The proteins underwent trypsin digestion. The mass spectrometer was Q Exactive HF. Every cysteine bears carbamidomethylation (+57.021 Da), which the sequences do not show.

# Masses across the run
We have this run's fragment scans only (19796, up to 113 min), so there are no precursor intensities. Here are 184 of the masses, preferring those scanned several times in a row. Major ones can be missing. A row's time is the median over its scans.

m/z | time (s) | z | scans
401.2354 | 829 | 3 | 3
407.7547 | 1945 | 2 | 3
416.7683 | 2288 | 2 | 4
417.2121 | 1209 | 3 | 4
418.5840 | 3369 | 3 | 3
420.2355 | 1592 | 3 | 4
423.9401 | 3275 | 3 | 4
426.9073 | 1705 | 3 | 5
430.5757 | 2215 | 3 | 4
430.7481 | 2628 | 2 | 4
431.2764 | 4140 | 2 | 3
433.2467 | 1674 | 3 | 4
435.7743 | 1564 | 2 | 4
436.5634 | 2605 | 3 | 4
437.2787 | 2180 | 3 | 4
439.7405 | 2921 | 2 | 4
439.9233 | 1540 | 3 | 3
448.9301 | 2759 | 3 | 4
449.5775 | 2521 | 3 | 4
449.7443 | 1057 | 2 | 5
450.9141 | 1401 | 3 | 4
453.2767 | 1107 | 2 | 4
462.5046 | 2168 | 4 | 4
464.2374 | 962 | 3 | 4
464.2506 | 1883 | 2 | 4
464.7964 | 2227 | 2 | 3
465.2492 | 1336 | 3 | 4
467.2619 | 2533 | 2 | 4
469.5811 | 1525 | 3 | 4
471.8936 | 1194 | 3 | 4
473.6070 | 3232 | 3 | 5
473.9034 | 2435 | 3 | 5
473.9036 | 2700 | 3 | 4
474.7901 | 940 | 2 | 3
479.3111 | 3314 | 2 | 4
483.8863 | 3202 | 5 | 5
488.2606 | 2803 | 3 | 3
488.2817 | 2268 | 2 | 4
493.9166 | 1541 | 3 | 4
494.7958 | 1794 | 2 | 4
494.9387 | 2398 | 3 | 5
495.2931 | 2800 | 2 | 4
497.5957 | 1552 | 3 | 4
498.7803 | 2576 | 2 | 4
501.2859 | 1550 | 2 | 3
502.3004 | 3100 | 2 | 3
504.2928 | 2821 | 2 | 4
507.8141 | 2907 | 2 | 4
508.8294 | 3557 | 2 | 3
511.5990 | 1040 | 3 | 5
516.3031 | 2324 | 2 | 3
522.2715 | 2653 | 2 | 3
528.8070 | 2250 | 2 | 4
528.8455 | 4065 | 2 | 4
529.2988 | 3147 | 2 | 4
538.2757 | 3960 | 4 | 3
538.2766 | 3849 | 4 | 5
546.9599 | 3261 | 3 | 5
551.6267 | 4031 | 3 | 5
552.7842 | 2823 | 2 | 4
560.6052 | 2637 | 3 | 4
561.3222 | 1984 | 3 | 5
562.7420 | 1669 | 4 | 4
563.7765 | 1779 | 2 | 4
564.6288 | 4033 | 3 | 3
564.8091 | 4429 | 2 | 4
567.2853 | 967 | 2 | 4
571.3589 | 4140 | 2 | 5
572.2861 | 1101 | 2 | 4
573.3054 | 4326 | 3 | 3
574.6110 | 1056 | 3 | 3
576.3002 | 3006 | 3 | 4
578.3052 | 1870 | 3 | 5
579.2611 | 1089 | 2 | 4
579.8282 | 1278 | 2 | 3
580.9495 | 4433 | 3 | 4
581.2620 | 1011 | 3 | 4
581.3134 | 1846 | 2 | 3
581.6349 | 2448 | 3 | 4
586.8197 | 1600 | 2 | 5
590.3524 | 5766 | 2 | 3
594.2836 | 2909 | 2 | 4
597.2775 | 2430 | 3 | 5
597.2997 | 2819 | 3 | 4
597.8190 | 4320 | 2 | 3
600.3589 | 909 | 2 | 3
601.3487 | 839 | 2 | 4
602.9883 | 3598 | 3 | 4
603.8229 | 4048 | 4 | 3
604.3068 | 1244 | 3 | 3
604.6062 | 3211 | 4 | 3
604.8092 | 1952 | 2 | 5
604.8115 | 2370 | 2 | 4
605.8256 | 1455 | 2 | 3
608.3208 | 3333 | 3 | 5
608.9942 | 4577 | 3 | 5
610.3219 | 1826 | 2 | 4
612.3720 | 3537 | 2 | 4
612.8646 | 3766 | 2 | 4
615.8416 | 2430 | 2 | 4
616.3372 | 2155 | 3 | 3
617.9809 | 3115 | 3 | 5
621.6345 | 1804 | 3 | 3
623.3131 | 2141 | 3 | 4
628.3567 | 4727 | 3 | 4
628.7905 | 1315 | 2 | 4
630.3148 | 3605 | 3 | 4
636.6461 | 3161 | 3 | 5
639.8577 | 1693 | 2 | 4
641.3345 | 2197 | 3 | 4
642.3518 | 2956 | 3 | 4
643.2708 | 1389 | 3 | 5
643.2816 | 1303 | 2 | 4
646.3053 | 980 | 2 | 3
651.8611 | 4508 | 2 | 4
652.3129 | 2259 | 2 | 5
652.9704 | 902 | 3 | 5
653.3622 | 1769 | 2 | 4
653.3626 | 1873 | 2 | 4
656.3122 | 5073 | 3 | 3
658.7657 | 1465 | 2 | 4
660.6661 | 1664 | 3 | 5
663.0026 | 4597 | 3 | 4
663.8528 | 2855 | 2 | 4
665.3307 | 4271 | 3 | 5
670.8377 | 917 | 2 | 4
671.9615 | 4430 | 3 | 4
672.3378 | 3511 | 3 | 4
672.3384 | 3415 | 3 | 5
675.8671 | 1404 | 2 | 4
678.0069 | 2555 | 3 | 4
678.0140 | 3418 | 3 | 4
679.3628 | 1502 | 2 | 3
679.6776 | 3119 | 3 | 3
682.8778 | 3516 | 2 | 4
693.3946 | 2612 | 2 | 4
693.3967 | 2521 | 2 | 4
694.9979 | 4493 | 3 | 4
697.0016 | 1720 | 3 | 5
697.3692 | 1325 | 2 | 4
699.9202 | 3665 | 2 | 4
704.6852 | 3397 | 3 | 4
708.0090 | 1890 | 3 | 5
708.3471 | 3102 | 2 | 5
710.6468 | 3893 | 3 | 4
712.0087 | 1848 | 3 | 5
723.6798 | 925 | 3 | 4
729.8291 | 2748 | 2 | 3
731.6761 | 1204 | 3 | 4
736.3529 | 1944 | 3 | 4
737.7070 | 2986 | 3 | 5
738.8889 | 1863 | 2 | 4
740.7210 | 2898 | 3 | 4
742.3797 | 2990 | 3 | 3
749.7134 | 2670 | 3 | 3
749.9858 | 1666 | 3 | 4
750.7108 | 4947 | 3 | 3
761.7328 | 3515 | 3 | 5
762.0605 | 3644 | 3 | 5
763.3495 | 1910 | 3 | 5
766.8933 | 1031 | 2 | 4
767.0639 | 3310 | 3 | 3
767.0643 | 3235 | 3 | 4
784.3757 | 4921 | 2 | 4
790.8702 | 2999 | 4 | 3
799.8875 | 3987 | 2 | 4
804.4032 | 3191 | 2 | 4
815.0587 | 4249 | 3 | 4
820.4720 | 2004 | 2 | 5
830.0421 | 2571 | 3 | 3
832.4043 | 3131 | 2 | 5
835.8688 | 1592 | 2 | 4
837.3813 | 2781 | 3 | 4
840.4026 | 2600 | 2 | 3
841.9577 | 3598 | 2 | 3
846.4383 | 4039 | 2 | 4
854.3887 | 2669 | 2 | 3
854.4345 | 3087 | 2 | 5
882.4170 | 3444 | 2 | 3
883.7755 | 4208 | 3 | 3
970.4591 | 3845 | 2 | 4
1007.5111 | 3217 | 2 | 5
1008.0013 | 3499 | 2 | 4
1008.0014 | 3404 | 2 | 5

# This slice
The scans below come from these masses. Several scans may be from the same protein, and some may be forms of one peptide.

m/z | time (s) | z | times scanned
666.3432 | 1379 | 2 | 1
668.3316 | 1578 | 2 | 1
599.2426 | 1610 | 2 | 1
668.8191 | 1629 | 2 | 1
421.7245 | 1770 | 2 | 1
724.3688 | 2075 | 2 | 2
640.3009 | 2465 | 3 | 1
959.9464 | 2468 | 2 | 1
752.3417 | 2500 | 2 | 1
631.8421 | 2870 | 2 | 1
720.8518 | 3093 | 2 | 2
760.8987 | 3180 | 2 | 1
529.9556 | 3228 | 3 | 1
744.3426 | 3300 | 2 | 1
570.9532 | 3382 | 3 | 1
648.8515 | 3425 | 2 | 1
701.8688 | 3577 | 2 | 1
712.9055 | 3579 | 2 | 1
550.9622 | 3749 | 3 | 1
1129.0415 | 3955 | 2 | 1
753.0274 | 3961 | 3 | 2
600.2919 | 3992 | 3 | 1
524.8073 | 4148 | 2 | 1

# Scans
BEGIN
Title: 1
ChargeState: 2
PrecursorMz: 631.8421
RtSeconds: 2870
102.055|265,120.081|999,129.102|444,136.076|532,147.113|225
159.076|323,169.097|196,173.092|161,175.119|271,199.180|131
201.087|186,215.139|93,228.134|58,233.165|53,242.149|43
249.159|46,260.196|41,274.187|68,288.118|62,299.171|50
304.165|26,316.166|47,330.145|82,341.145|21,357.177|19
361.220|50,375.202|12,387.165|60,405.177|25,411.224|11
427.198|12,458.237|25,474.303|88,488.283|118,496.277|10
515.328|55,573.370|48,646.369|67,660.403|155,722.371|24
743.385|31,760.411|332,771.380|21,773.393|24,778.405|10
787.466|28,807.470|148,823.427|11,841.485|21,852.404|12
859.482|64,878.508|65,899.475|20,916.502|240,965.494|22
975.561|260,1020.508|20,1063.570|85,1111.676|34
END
Assignment: SAEPAFSVLVSR, 98%
Annotation:
ion	m/z
imm E	102.055
imm F	120.081
b2+	159.076
y1+	175.119
b3+	288.118
internal-PAF	316.166
y3+	361.220
y4+	474.303
y9++	488.283
y5+	573.370
y6+	660.403
y7+	807.470
y8+	878.508
y9+	975.561
Probable second peptide in the scan: EAFGVNMQIVR [z=2] - b2+ 201.087, y2+ 274.187, b4+ 405.177, y4+ 515.328, y5+ 646.369, y6+ 760.411, y7+ 859.482, y8+ 916.502, y9+ 1063.570

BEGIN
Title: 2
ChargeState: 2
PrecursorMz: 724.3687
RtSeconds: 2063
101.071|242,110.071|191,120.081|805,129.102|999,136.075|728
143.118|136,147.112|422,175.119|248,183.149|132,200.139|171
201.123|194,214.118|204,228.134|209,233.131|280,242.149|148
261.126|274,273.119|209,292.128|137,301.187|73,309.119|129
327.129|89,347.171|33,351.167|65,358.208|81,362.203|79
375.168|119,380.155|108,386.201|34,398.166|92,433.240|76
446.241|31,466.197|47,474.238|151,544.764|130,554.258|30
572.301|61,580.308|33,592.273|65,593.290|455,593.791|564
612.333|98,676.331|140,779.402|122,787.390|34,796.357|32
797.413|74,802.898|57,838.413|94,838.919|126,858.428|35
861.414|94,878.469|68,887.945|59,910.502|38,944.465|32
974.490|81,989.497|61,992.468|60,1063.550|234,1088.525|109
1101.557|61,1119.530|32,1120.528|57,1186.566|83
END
Assignment: M[+15.9949]LNVIGQPIDGM[+15.9949]K, 99%
Annotation:
ion	m/z
imm Q	101.071
y1-H2O+	129.102
y1+	147.112
a2+	233.131
b2+	261.126
a3+	347.171
y3+	351.167
b3+	375.168
a4+	446.241
y4+	466.197
b4+	474.238
y6-CH4SO+	612.333
y6+	676.331
y8-CH4SO+	797.413
y8+	861.414
y9-CH4SO+	910.502
y9+	974.490

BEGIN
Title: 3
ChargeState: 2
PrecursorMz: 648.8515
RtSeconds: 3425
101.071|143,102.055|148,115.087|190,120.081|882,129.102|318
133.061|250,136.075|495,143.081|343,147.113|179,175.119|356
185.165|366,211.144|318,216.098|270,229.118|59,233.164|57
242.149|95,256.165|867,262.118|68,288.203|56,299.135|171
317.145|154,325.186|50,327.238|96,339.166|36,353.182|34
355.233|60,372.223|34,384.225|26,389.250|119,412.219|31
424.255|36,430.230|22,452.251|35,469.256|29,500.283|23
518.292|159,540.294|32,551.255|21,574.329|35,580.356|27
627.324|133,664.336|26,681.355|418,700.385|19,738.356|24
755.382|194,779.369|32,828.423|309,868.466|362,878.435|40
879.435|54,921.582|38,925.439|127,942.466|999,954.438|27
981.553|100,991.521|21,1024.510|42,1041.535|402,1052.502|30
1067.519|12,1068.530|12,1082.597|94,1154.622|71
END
Assignment: AALVNFYETLR, 99%
Annotation:
ion	m/z
imm E	102.055
a2+	115.087
imm F	120.081
imm Y	136.075
b2+	143.081
y1+	175.119
b3+	256.165
internal-NF	262.118
y2+	288.203
a4+	327.238
b4+	355.233
y3-NH3+	372.223
y3+	389.250
b5-NH3+	452.251
y4-H2O+	500.283
y4+	518.292
y5-NH3+	664.336
y5+	681.355
y6+	828.423
y7-NH3+	925.439
y7+	942.466
y8-NH3+	1024.510
y8+	1041.535
y9+	1154.622
Probable second peptide in the scan: TNTILQSAFFR [z=2] - b2+ 216.098, b3+ 317.145, b4+ 430.230, y3+ 469.256, y4+ 540.294, y5+ 627.324, y6+ 755.382, y7+ 868.466, y8+ 981.553, y9+ 1082.597

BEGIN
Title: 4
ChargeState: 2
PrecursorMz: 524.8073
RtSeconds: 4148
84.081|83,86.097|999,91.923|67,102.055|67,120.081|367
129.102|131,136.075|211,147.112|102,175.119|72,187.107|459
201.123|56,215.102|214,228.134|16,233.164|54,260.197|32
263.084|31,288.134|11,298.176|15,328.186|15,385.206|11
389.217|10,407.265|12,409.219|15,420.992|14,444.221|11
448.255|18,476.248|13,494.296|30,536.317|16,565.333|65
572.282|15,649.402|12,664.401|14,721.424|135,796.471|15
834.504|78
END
Assignment: DVLGVASFLK, 99%
Annotation:
ion	m/z
imm K-NH3	84.081
imm L/I	86.097
imm F	120.081
y1-H2O+	129.102
y1+	147.112
a2+	187.107
b2+	215.102
internal-GVA	228.134
y2+	260.197
b3+	328.186
b4+	385.206
y3+	407.265
y4+	494.296
y5+	565.333
y6+	664.401
y7+	721.424
y8+	834.504

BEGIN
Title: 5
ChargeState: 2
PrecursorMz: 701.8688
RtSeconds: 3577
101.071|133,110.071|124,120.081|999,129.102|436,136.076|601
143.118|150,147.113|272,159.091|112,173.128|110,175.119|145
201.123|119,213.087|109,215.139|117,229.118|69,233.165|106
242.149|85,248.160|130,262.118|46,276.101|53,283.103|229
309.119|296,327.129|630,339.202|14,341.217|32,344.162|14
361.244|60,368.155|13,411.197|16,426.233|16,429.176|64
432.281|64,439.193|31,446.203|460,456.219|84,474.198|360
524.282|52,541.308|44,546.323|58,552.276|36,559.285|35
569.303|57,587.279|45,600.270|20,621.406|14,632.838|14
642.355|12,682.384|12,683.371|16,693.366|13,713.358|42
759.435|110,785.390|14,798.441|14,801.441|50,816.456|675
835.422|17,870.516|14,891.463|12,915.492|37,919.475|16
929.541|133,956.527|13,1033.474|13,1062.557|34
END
Assignment: [-17.0265]-QTNFIGGGVNAITK, 99%
Annotation:
ion	m/z
imm Q	101.071
imm F	120.081
y1-H2O+	129.102
y1+	147.113
b2+	213.087
internal-IT	215.139
y2+	248.160
internal-NF	262.118
b3-H2O+	309.119
b3+	327.129
y3+	361.244
y4+	432.281
a4+	446.203
b4+	474.198
y5+	546.323
a5+	559.285
b5+	587.279
y8+	759.435
y9-H2O+	798.441
y9+	816.456
y10+	929.541

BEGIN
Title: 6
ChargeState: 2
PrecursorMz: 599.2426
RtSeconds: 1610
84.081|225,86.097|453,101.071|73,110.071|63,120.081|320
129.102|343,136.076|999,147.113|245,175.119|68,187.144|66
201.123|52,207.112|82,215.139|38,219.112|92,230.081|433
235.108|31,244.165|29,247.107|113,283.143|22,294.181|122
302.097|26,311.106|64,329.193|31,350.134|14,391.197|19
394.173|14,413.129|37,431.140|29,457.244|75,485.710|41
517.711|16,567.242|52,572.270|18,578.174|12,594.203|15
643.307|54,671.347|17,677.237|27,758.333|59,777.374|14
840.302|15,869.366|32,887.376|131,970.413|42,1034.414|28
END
Assignment: YM[+15.9949]EDADYFK, 99%
Annotation:
ion	m/z
imm K-NH3	84.081
imm F	120.081
y1-H2O+	129.102
imm Y	136.076
y1+	147.113
b2-CH4SO+	247.107
y2+	294.181
internal-DAD	302.097
b2+	311.106
internal-ADY	350.134
internal-EDAD	431.140
y3+	457.244
y8-CH4SO++	485.710
y8++	517.711
precursor-CH4SO++	567.242
y4+	572.270
y5+	643.307
b6-CH4SO+	677.237
y6+	758.333
b7-CH4SO+	840.302
y7-H2O+	869.366
y7+	887.376
y8-CH4SO+	970.413
y8+	1034.414

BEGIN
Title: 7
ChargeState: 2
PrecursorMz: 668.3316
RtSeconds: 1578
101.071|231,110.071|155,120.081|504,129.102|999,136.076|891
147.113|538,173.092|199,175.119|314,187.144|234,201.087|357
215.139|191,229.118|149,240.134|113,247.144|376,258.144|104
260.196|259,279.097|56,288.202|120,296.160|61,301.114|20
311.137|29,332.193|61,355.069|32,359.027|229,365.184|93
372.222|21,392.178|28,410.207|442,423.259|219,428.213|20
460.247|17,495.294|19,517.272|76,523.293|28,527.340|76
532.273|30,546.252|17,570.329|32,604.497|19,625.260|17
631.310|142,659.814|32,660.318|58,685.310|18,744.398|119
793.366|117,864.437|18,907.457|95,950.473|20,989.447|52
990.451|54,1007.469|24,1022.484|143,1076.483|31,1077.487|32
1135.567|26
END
Assignment: EAIDYLNANGQK, 99%
Annotation:
ion	m/z
imm Q	101.071
y1-H2O+	129.102
imm Y	136.076
y1+	147.113
a2+	173.092
b2+	201.087
y2-NH3+	258.144
b3-H2O+	296.160
y3+	332.193
internal-IDY	392.178
y5+	517.272
y6+	631.310
precursor-NH3++	659.814
y7+	744.398
y8+	907.457
y9+	1022.484
y10+	1135.567

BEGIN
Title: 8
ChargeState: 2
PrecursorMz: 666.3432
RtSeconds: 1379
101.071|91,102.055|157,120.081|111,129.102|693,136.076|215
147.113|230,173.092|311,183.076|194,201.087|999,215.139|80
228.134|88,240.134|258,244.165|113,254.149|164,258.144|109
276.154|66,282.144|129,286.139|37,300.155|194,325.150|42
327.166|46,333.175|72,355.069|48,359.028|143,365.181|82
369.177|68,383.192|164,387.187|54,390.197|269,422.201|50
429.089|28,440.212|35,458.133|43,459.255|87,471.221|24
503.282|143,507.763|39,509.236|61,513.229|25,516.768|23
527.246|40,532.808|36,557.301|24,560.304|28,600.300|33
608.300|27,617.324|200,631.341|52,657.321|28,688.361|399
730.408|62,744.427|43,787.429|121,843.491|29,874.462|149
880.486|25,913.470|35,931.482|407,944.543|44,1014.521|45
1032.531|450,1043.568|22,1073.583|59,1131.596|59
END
Assignment: EAVTGSVANIGGEK, 99%
Annotation:
ion	m/z
a1+	102.055
y1-H2O+	129.102
y1+	147.113
a2+	173.092
b2-H2O+	183.076
b2+	201.087
internal-NI	228.134
y2-H2O+	258.144
y2+	276.154
b3-H2O+	282.144
b3+	300.155
y3+	333.175
b4-H2O+	383.192
y4+	390.197
b5-H2O+	440.212
y5+	503.282
y11-H2O++	507.763
y11++	516.768
b6-H2O+	527.246
y12-H2O++	557.301
y6-NH3+	600.300
y6+	617.324
y7+	688.361
y8+	787.429
y9+	874.462
y10-H2O+	913.470
y10+	931.482
y11-H2O+	1014.521
y11+	1032.531
y12+	1131.596

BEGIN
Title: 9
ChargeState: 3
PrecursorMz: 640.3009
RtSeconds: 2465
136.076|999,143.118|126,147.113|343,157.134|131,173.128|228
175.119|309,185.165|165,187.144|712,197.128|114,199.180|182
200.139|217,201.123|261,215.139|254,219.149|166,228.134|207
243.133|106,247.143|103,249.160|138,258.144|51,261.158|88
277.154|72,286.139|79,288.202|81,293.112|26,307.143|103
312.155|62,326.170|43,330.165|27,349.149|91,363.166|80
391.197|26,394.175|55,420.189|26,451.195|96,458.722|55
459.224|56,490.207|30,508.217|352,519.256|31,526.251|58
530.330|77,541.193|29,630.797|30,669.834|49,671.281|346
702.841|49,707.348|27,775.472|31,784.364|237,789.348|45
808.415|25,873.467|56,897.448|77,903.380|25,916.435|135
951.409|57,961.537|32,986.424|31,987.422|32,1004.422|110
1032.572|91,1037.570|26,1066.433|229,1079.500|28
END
Assignment: YGQAVADDTTILYGGSCK, 99%
Annotation:
ion	m/z
imm Y	136.076
y1+	147.113
internal-VAD	286.139
y2+	307.143
b3+	349.149
internal-LYGG	391.197
y3+	394.175
b4+	420.189
y4+	451.195
y5-H2O+	490.207
y5+	508.217
b5+	519.256
y6+	671.281
y7+	784.364
y8+	897.448
b9-H2O+	903.380
b10-H2O+	1004.422

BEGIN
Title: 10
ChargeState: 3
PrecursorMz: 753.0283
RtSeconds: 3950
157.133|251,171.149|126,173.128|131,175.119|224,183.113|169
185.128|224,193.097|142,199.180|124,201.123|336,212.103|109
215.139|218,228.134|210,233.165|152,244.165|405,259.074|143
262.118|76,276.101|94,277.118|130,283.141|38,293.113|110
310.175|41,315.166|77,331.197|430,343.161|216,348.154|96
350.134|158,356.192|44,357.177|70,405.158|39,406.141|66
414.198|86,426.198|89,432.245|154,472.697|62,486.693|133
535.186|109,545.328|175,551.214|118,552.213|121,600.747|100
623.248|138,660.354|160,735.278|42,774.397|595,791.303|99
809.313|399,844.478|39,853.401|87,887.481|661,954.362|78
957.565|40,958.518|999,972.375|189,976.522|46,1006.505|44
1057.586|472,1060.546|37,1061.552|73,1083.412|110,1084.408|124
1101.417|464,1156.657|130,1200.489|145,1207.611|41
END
Assignment: QM[+15.9949]FEAEGYEVVAINDLTSPK, 99%
Annotation:
ion	m/z
internal-AI-CO	157.133
internal-AI	185.128
b2-CH4SO+	212.103
internal-LT	215.139
internal-IN	228.134
y2+	244.165
b2-NH3+	259.074
b2+	276.101
internal-FE	277.118
internal-YE	293.113
y3+	331.197
internal-IND	343.161
internal-FEA	348.154
internal-EGY	350.134
b3-H2O+	405.158
b3-NH3+	406.141
internal-AIND	414.198
y4+	432.245
b4-NH3+	535.186
y5+	545.328
b4+	552.213
b5+	623.248
y6+	660.354
y7+	774.397
b7-H2O+	791.303
b7+	809.313
y8+	887.481
b8-H2O+	954.362
y9+	958.518
b8+	972.375
y10+	1057.586
b9-H2O+	1083.412
b9-H2O+ iso1	1084.408
b9+	1101.417
y11+	1156.657
b10+	1200.489

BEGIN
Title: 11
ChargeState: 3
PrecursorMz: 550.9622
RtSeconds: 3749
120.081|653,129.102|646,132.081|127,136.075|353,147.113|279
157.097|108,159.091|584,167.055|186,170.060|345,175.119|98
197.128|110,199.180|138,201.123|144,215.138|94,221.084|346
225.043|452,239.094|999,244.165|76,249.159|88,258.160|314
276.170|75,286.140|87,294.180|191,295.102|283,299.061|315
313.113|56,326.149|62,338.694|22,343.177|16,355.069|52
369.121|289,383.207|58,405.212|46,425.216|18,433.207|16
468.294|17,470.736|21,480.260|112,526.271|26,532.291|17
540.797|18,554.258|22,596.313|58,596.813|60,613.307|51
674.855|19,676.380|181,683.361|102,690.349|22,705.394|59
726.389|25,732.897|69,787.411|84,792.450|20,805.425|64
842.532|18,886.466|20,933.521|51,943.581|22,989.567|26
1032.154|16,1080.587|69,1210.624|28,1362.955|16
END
Assignment: WVGVEFKEPVWFK, 99%
Annotation:
ion	m/z
imm F	120.081
y1-H2O+	129.102
y1+	147.113
imm W	159.091
a2+	258.160
y2-H2O+	276.170
internal-GVE	286.140
y2+	294.180
y5++	338.694
b3+	343.177
internal-PVW	383.207
internal-EFK	405.212
internal-GVEF	433.207
y3+	480.260
y8++	540.797
y9-H2O++	596.313
y9-H2O++ iso1	596.813
y11-NH3++	674.855
y5+	676.380
y11++	683.361
y12++	732.897
y6-H2O+	787.411
y6+	805.425
y7+	933.521
y8+	1080.587

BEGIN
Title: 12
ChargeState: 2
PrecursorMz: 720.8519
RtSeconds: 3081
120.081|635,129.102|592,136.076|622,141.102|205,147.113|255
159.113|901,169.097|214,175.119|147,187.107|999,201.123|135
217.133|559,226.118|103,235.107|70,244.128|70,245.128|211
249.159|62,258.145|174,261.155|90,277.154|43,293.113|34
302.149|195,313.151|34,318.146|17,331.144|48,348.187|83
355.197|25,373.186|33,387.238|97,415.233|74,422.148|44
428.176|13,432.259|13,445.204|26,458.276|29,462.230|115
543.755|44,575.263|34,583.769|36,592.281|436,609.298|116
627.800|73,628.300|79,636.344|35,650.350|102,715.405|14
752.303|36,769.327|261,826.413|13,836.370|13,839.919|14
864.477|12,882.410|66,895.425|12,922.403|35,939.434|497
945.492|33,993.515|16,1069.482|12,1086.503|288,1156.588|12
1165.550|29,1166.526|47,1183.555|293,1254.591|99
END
Assignment: SVAPFGLCFNSNK, 99%
Annotation:
ion	m/z
imm F	120.081
y1-H2O+	129.102
y1+	147.113
a2+	159.113
b2-H2O+	169.097
b2+	187.107
internal-PF-CO	217.133
y2-NH3+	244.128
internal-PF	245.128
b3+	258.145
y2+	261.155
internal-PFG	302.149
internal-GLC	331.144
y3+	348.187
b4+	355.197
internal-APFG	373.186
internal-VAPF	415.233
internal-CFN	422.148
y4-NH3+	445.204
y4+	462.230
y9++	543.755
internal-PFGLC	575.263
y10-NH3++	583.769
y10++	592.281
y5+	609.298
y11++	627.800
y11++ iso1	628.300
y6-NH3+	752.303
y6+	769.327
y7+	882.410
y8-NH3+	922.403
y8+	939.434
y9-NH3+	1069.482
y9+	1086.503
y10-H2O+	1165.550
y10-NH3+	1166.526
y10+	1183.555
y11+	1254.591

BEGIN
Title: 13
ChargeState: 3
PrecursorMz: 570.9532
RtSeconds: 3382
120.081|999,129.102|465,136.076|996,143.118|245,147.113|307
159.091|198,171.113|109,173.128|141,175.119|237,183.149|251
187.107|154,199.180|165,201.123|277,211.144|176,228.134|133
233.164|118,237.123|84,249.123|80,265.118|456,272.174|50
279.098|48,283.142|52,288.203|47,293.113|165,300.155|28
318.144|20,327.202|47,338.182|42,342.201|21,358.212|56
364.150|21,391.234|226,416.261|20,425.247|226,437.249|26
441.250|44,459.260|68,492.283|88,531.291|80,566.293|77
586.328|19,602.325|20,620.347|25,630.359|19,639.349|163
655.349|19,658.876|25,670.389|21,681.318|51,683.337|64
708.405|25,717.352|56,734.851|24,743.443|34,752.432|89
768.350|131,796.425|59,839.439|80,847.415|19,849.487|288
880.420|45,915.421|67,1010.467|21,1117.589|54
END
Assignment: KYDLYLFSDEVYR, 98%
Annotation:
ion	m/z
imm F	120.081
imm Y	136.076
y1+	175.119
y2+	338.182
y3+	437.249
y4+	566.293
y5+	681.318
b5+	683.337
y6+	768.350
b6+	796.425
y7+	915.421

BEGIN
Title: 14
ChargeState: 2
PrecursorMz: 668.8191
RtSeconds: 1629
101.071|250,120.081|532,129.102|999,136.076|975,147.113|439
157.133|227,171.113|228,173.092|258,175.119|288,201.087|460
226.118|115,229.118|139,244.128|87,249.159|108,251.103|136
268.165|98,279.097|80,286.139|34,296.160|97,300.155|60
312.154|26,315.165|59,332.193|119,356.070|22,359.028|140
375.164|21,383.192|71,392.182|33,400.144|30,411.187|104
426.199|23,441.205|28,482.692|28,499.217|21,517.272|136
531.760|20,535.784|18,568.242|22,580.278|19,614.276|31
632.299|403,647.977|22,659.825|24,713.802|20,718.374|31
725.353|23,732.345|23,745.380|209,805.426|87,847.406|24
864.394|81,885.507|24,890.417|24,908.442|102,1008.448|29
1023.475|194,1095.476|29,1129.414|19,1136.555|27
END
Compared with scan 7, this peptide measures about 0.98 Da heavier. Recurring here: scan 7's b2+, y1+, y3+ and y5+. Shifted by that mass: scan 7's y6+ to 632.299, y7+ to 745.380, y8+ to 908.442, y9+ to 1023.475, y10+ to 1136.555.
Assignment: EAIDYLN[+0.9840]ANGQK, 85%; EAIDYLNAN[+0.9840]GQK, 15%
Positional isomers that this scan does not fully resolve.
Annotation (top candidate):
ion	m/z
imm Q	101.071
y1-H2O+	129.102
imm Y	136.076
y1+	147.113
a2+	173.092
b2+	201.087
internal-ID	229.118
internal-DY-CO	251.103
internal-DY	279.097
b3-H2O+	296.160
internal-AID	300.155
y3-NH3+	315.165
y3+	332.193
internal-IDY	392.182
b4-H2O+	411.187
y5+	517.272
y6+	632.299
y7+	745.380
y8+	908.442
y9+	1023.475
y10+	1136.555

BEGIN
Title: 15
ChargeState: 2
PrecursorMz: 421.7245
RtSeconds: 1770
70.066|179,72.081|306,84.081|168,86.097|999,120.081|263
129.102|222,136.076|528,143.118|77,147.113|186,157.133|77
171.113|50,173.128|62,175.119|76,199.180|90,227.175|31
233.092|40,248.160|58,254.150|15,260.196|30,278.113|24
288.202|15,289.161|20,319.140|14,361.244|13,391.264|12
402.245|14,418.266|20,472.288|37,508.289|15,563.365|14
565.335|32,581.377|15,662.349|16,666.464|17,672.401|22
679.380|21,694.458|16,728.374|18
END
Assignment: YNFGLTK, 99%
Annotation:
ion	m/z
imm K-NH3	84.081
imm L/I	86.097
imm F	120.081
y1-H2O+	129.102
imm Y	136.076
internal-GL-CO	143.118
y1+	147.113
internal-GL	171.113
y2+	248.160
b2+	278.113
internal-NFG	319.140
y3+	361.244
y4+	418.266
y5+	565.335
y6-NH3+	662.349
y6+	679.380

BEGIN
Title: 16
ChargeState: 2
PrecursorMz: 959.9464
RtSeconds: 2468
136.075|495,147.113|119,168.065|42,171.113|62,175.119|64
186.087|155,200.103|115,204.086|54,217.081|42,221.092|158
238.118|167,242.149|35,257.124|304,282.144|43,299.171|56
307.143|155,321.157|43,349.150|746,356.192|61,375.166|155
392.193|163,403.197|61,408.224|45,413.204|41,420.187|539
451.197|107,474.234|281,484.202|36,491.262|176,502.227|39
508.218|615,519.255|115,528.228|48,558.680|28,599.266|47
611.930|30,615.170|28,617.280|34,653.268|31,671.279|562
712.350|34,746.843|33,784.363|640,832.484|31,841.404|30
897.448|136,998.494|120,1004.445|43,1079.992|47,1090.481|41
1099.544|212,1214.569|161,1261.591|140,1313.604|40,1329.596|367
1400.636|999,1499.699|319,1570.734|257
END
The same neutral mass as scan 9, in a different charge state and at about the same time. Shared peaks include scan 9's b5+, y1+, y2+, y4+, y5+, y6+, y7+ and y8+.
Assignment: YGQAVADDTTILYGGSCK, 99%
Annotation:
ion	m/z
imm Y	136.075
y1+	147.113
internal-AV	171.113
internal-GQ	186.087
internal-QA	200.103
internal-DT	217.081
b2+	221.092
internal-AVA	242.149
internal-GQA	257.124
internal-QAV	299.171
y2+	307.143
a3+	321.157
b3+	349.150
internal-GQAV	356.192
a4+	392.193
b4+	420.187
y4+	451.197
a5+	491.262
b5-NH3+	502.227
y5+	508.218
b5+	519.255
y6-H2O+	653.268
y6+	671.279
y7+	784.363
y8+	897.448
y9+	998.494
y10+	1099.544
y11+	1214.569
y12+	1329.596
y13+	1400.636
y14+	1499.699
y15+	1570.734

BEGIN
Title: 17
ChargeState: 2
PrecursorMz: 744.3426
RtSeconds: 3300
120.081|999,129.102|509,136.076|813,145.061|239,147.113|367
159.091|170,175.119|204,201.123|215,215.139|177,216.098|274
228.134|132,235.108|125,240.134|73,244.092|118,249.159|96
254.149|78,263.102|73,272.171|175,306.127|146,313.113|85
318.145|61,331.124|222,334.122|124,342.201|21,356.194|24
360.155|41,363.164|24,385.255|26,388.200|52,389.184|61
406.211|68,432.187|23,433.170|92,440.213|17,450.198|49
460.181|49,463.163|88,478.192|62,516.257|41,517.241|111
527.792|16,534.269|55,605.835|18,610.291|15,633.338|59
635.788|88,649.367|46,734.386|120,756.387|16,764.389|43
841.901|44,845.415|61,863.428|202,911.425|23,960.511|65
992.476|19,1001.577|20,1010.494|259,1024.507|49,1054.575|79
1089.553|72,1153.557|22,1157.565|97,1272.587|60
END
Assignment: SGADFFETVQQMK, 99%
Annotation:
ion	m/z
imm F	120.081
y1-H2O+	129.102
b2+	145.061
y1+	147.113
internal-TV	201.123
b3+	216.098
internal-VQ	228.134
internal-DF-CO	235.108
internal-GAD	244.092
internal-DF	263.102
b4-H2O+	313.113
b4+	331.124
internal-VQQ	356.194
y3-H2O+	388.200
y3-NH3+	389.184
y3+	406.211
a5+	450.198
b5-H2O+	460.181
b5+	478.192
y4-H2O+	516.257
y4-NH3+	517.241
y4+	534.269
y5+	633.338
y6+	734.386
y7-H2O+	845.415
y7+	863.428
y8+	1010.494
y9+	1157.565
y10+	1272.587

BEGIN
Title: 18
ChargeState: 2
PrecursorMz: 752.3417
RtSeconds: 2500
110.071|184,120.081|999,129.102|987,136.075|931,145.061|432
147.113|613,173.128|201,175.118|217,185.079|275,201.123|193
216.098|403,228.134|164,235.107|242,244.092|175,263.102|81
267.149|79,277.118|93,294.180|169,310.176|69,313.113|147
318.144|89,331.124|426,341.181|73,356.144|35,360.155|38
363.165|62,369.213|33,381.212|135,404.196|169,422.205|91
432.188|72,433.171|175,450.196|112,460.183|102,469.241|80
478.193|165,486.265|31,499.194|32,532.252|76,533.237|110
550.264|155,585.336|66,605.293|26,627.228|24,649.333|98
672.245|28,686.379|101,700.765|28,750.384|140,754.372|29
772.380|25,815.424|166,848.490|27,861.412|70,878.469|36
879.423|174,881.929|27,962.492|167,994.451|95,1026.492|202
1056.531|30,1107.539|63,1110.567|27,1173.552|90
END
Against scan 17, this peptide measures about 16.00 Da heavier. Shared peaks include that scan's b2+, b3+, b4+, b5+ and y1+. Moved by the same mass: scan 17's y3+ to 422.205, y4+ to 550.264, y5+ to 649.333, y6+ to 750.384, y7+ to 879.423.
Assignment: SGADFFETVQQM[+15.9949]K, 99%
Annotation:
ion	m/z
imm F	120.081
y1-H2O+	129.102
b2+	145.061
y1+	147.113
internal-TV-CO	173.128
internal-TV	201.123
b3+	216.098
internal-VQ	228.134
internal-DF-CO	235.107
internal-GAD	244.092
internal-DF	263.102
y2-NH3+	277.118
b4-H2O+	313.113
b4+	331.124
y3-H2O+	404.196
y3+	422.205
a5+	450.196
b5-H2O+	460.183
b5+	478.193
y4-CH4SO+	486.265
y4-H2O+	532.252
y4-NH3+	533.237
y4+	550.264
y5-CH4SO+	585.336
y5+	649.333
y6-CH4SO+	686.379
y6+	750.384
y7-CH4SO+	815.424
y7-H2O+	861.412
y7+	879.423
y8-CH4SO+	962.492
y8+	1026.492
y9+	1173.552

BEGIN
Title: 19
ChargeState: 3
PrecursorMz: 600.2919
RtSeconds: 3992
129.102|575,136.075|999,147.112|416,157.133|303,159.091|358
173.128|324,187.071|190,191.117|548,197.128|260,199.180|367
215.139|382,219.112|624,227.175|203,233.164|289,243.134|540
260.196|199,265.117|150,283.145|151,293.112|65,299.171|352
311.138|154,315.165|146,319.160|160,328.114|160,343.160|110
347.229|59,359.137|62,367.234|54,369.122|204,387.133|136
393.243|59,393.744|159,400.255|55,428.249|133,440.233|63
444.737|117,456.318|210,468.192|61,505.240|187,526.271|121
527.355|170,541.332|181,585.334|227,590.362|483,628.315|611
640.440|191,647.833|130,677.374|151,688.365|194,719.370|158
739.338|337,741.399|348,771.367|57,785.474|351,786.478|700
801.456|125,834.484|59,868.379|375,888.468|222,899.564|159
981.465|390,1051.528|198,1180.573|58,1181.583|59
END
Assignment: EGMSVLEYFISTHGAR as its M+2 isotope, 90%
Annotation:
ion	m/z
imm Y	136.075
b2+	187.071
b4-H2O+	387.133
y4+	440.233
y8++	444.737
y9++	526.271
y6+	628.315
y7+	741.399
y8+	888.468
y9+	1051.528
y10+	1180.573
y10+ iso1	1181.583

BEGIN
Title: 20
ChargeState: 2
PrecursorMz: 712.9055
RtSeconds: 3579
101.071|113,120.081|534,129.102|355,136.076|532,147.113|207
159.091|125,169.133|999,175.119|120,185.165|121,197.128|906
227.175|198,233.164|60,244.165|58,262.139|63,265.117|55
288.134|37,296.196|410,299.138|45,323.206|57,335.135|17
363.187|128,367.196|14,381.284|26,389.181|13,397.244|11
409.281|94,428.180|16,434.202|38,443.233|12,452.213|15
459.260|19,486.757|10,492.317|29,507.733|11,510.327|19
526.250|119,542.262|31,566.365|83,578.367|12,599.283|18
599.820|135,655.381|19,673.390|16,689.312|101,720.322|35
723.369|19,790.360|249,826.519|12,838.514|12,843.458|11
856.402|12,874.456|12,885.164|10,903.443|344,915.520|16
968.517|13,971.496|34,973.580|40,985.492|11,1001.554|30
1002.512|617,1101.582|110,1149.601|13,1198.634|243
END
Assignment: IIPVVITYYTDK, 99%
Annotation:
ion	m/z
y1-H2O+	129.102
imm Y	136.076
y1+	147.113
b2+	227.175
y2+	262.139
internal-PVV	296.196
y3+	363.187
internal-IPVV	409.281
internal-TYY	428.180
internal-PVVIT	510.327
y4+	526.250
y10++	599.820
internal-PVVITY	673.390
y5+	689.312
y6+	790.360
y7+	903.443
y8-NH3+	985.492
y8+	1002.512
y9+	1101.582
y10+	1198.634

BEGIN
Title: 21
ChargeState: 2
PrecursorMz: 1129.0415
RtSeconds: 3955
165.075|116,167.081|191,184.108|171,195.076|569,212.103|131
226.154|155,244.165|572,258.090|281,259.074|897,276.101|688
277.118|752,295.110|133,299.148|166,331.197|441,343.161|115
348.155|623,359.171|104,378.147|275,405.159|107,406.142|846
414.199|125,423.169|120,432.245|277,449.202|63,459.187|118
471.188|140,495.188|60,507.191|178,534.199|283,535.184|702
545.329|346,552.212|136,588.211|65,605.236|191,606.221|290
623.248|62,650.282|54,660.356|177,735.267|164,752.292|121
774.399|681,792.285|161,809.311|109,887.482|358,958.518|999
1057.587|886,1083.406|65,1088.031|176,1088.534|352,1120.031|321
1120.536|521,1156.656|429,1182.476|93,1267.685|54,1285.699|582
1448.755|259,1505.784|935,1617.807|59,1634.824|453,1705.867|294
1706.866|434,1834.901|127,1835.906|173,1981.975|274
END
Same neutral mass as scan 10, at another charge and at about the same time. The peaks in common include scan 10's y4+, y5+, y6+, y7+, y8+, y9+, y10+ and y11+.
Assignment: QM[+15.9949]FEAEGYEVVAINDLTSPK, 99%
Annotation:
ion	m/z
b2-CH4SO+	212.103
y2-H2O+	226.154
y2+	244.165
b2-H2O+	258.090
b2-NH3+	259.074
b2+	276.101
internal-FE	277.118
internal-M[+15.9949]F	295.110
y3+	331.197
internal-IND	343.161
internal-FEA	348.155
b3-CH4SO+	359.171
b3-H2O+	405.159
b3-NH3+	406.142
internal-AIND	414.199
b3+	423.169
y4+	432.245
internal-GYEV	449.202
internal-M[+15.9949]FEA	495.188
b4-H2O+	534.199
b4-NH3+	535.184
y5+	545.329
b4+	552.212
b5-H2O+	605.236
b5-NH3+	606.221
b5+	623.248
y6+	660.356
b6-NH3+	735.267
b6+	752.292
y7+	774.399
b7-NH3+	792.285
b7+	809.311
y8+	887.482
y9+	958.518
y10+	1057.587
b9-H2O+	1083.406
precursor-H2O++	1120.031
precursor-H2O++ iso1	1120.536
y11+	1156.656
b10-H2O+	1182.476
y12-H2O+	1267.685
y12+	1285.699
y13+	1448.755
y14+	1505.784
y15-NH3+	1617.807
y15+	1634.824
y16+	1705.867
y16+ iso1	1706.866
y17+	1834.901
y17+ iso1	1835.906
y18+	1981.975

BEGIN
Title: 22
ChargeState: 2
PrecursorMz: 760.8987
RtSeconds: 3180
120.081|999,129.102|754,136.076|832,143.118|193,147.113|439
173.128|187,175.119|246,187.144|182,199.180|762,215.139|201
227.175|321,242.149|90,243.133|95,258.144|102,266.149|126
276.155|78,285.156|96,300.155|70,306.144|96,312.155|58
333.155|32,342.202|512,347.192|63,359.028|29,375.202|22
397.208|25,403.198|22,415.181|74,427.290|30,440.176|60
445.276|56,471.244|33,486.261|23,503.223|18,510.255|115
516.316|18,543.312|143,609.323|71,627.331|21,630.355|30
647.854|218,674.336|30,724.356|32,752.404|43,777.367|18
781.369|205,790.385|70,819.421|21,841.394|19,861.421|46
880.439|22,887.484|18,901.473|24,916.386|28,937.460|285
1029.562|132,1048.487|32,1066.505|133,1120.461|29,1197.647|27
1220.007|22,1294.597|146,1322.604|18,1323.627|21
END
Assignment: IIDIEGVGDVYAEK, 99%
Annotation:
ion	m/z
y1-H2O+	129.102
imm Y	136.076
y1+	147.113
a2+	199.180
internal-IE-CO	215.139
b2+	227.175
internal-IE	243.133
y2-H2O+	258.144
y2+	276.155
internal-IEG	300.155
b3+	342.202
y3+	347.192
internal-DIEG	415.181
internal-IDIE	471.244
y4+	510.255
y5+	609.323
y6+	724.356
y7+	781.369
y8+	880.439
y9+	937.460
y10-H2O+	1048.487
y10+	1066.505

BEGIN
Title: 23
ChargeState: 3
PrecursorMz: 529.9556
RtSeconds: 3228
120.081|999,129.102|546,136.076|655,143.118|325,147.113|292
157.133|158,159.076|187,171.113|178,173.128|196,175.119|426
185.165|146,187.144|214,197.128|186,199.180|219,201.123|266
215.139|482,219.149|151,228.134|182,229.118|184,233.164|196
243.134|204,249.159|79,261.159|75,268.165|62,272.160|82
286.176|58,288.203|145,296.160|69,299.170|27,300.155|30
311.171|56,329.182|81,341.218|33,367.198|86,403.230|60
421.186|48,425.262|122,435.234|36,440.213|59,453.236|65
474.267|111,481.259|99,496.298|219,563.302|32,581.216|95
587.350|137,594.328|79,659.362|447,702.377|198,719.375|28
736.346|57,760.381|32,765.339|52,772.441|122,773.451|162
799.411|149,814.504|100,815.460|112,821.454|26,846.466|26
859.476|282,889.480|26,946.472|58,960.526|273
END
Assignment: TGIEGGLTSLYAHLR, 99%
Annotation:
ion	m/z
imm Y	136.076
b2+	159.076
y1+	175.119
internal-GGL	228.134
b3+	272.160
y2+	288.203
internal-GIE	300.155
internal-GGLT	329.182
y3+	425.262
b5-H2O+	440.213
y4+	496.298
y11++	594.328
y5+	659.362
y6+	772.441
y7+	859.476
y8+	960.526

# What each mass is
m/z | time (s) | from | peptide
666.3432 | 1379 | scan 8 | EAVTGSVANIGGEK
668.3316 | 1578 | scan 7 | EAIDYLNANGQK
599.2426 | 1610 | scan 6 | YM[+15.9949]EDADYFK
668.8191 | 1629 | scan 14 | EAIDYLN[+0.9840]ANGQK (site uncertain)
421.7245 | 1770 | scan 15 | YNFGLTK
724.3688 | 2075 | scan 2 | M[+15.9949]LNVIGQPIDGM[+15.9949]K
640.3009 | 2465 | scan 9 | YGQAVADDTTILYGGSCK
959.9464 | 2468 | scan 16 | YGQAVADDTTILYGGSCK
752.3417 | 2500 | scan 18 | SGADFFETVQQM[+15.9949]K
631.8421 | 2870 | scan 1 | SAEPAFSVLVSR
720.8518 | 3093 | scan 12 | SVAPFGLCFNSNK
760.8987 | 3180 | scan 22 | IIDIEGVGDVYAEK
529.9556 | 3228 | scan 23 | TGIEGGLTSLYAHLR
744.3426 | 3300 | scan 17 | SGADFFETVQQMK
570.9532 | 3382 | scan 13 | KYDLYLFSDEVYR
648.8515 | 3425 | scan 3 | AALVNFYETLR
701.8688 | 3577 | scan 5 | [-17.0265]-QTNFIGGGVNAITK
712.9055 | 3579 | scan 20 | IIPVVITYYTDK
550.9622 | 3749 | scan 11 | WVGVEFKEPVWFK
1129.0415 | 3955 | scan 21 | QM[+15.9949]FEAEGYEVVAINDLTSPK
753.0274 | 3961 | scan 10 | QM[+15.9949]FEAEGYEVVAINDLTSPK
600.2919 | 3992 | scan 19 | EGMSVLEYFISTHGAR as its M+2 isotope
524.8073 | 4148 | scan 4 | DVLGVASFLK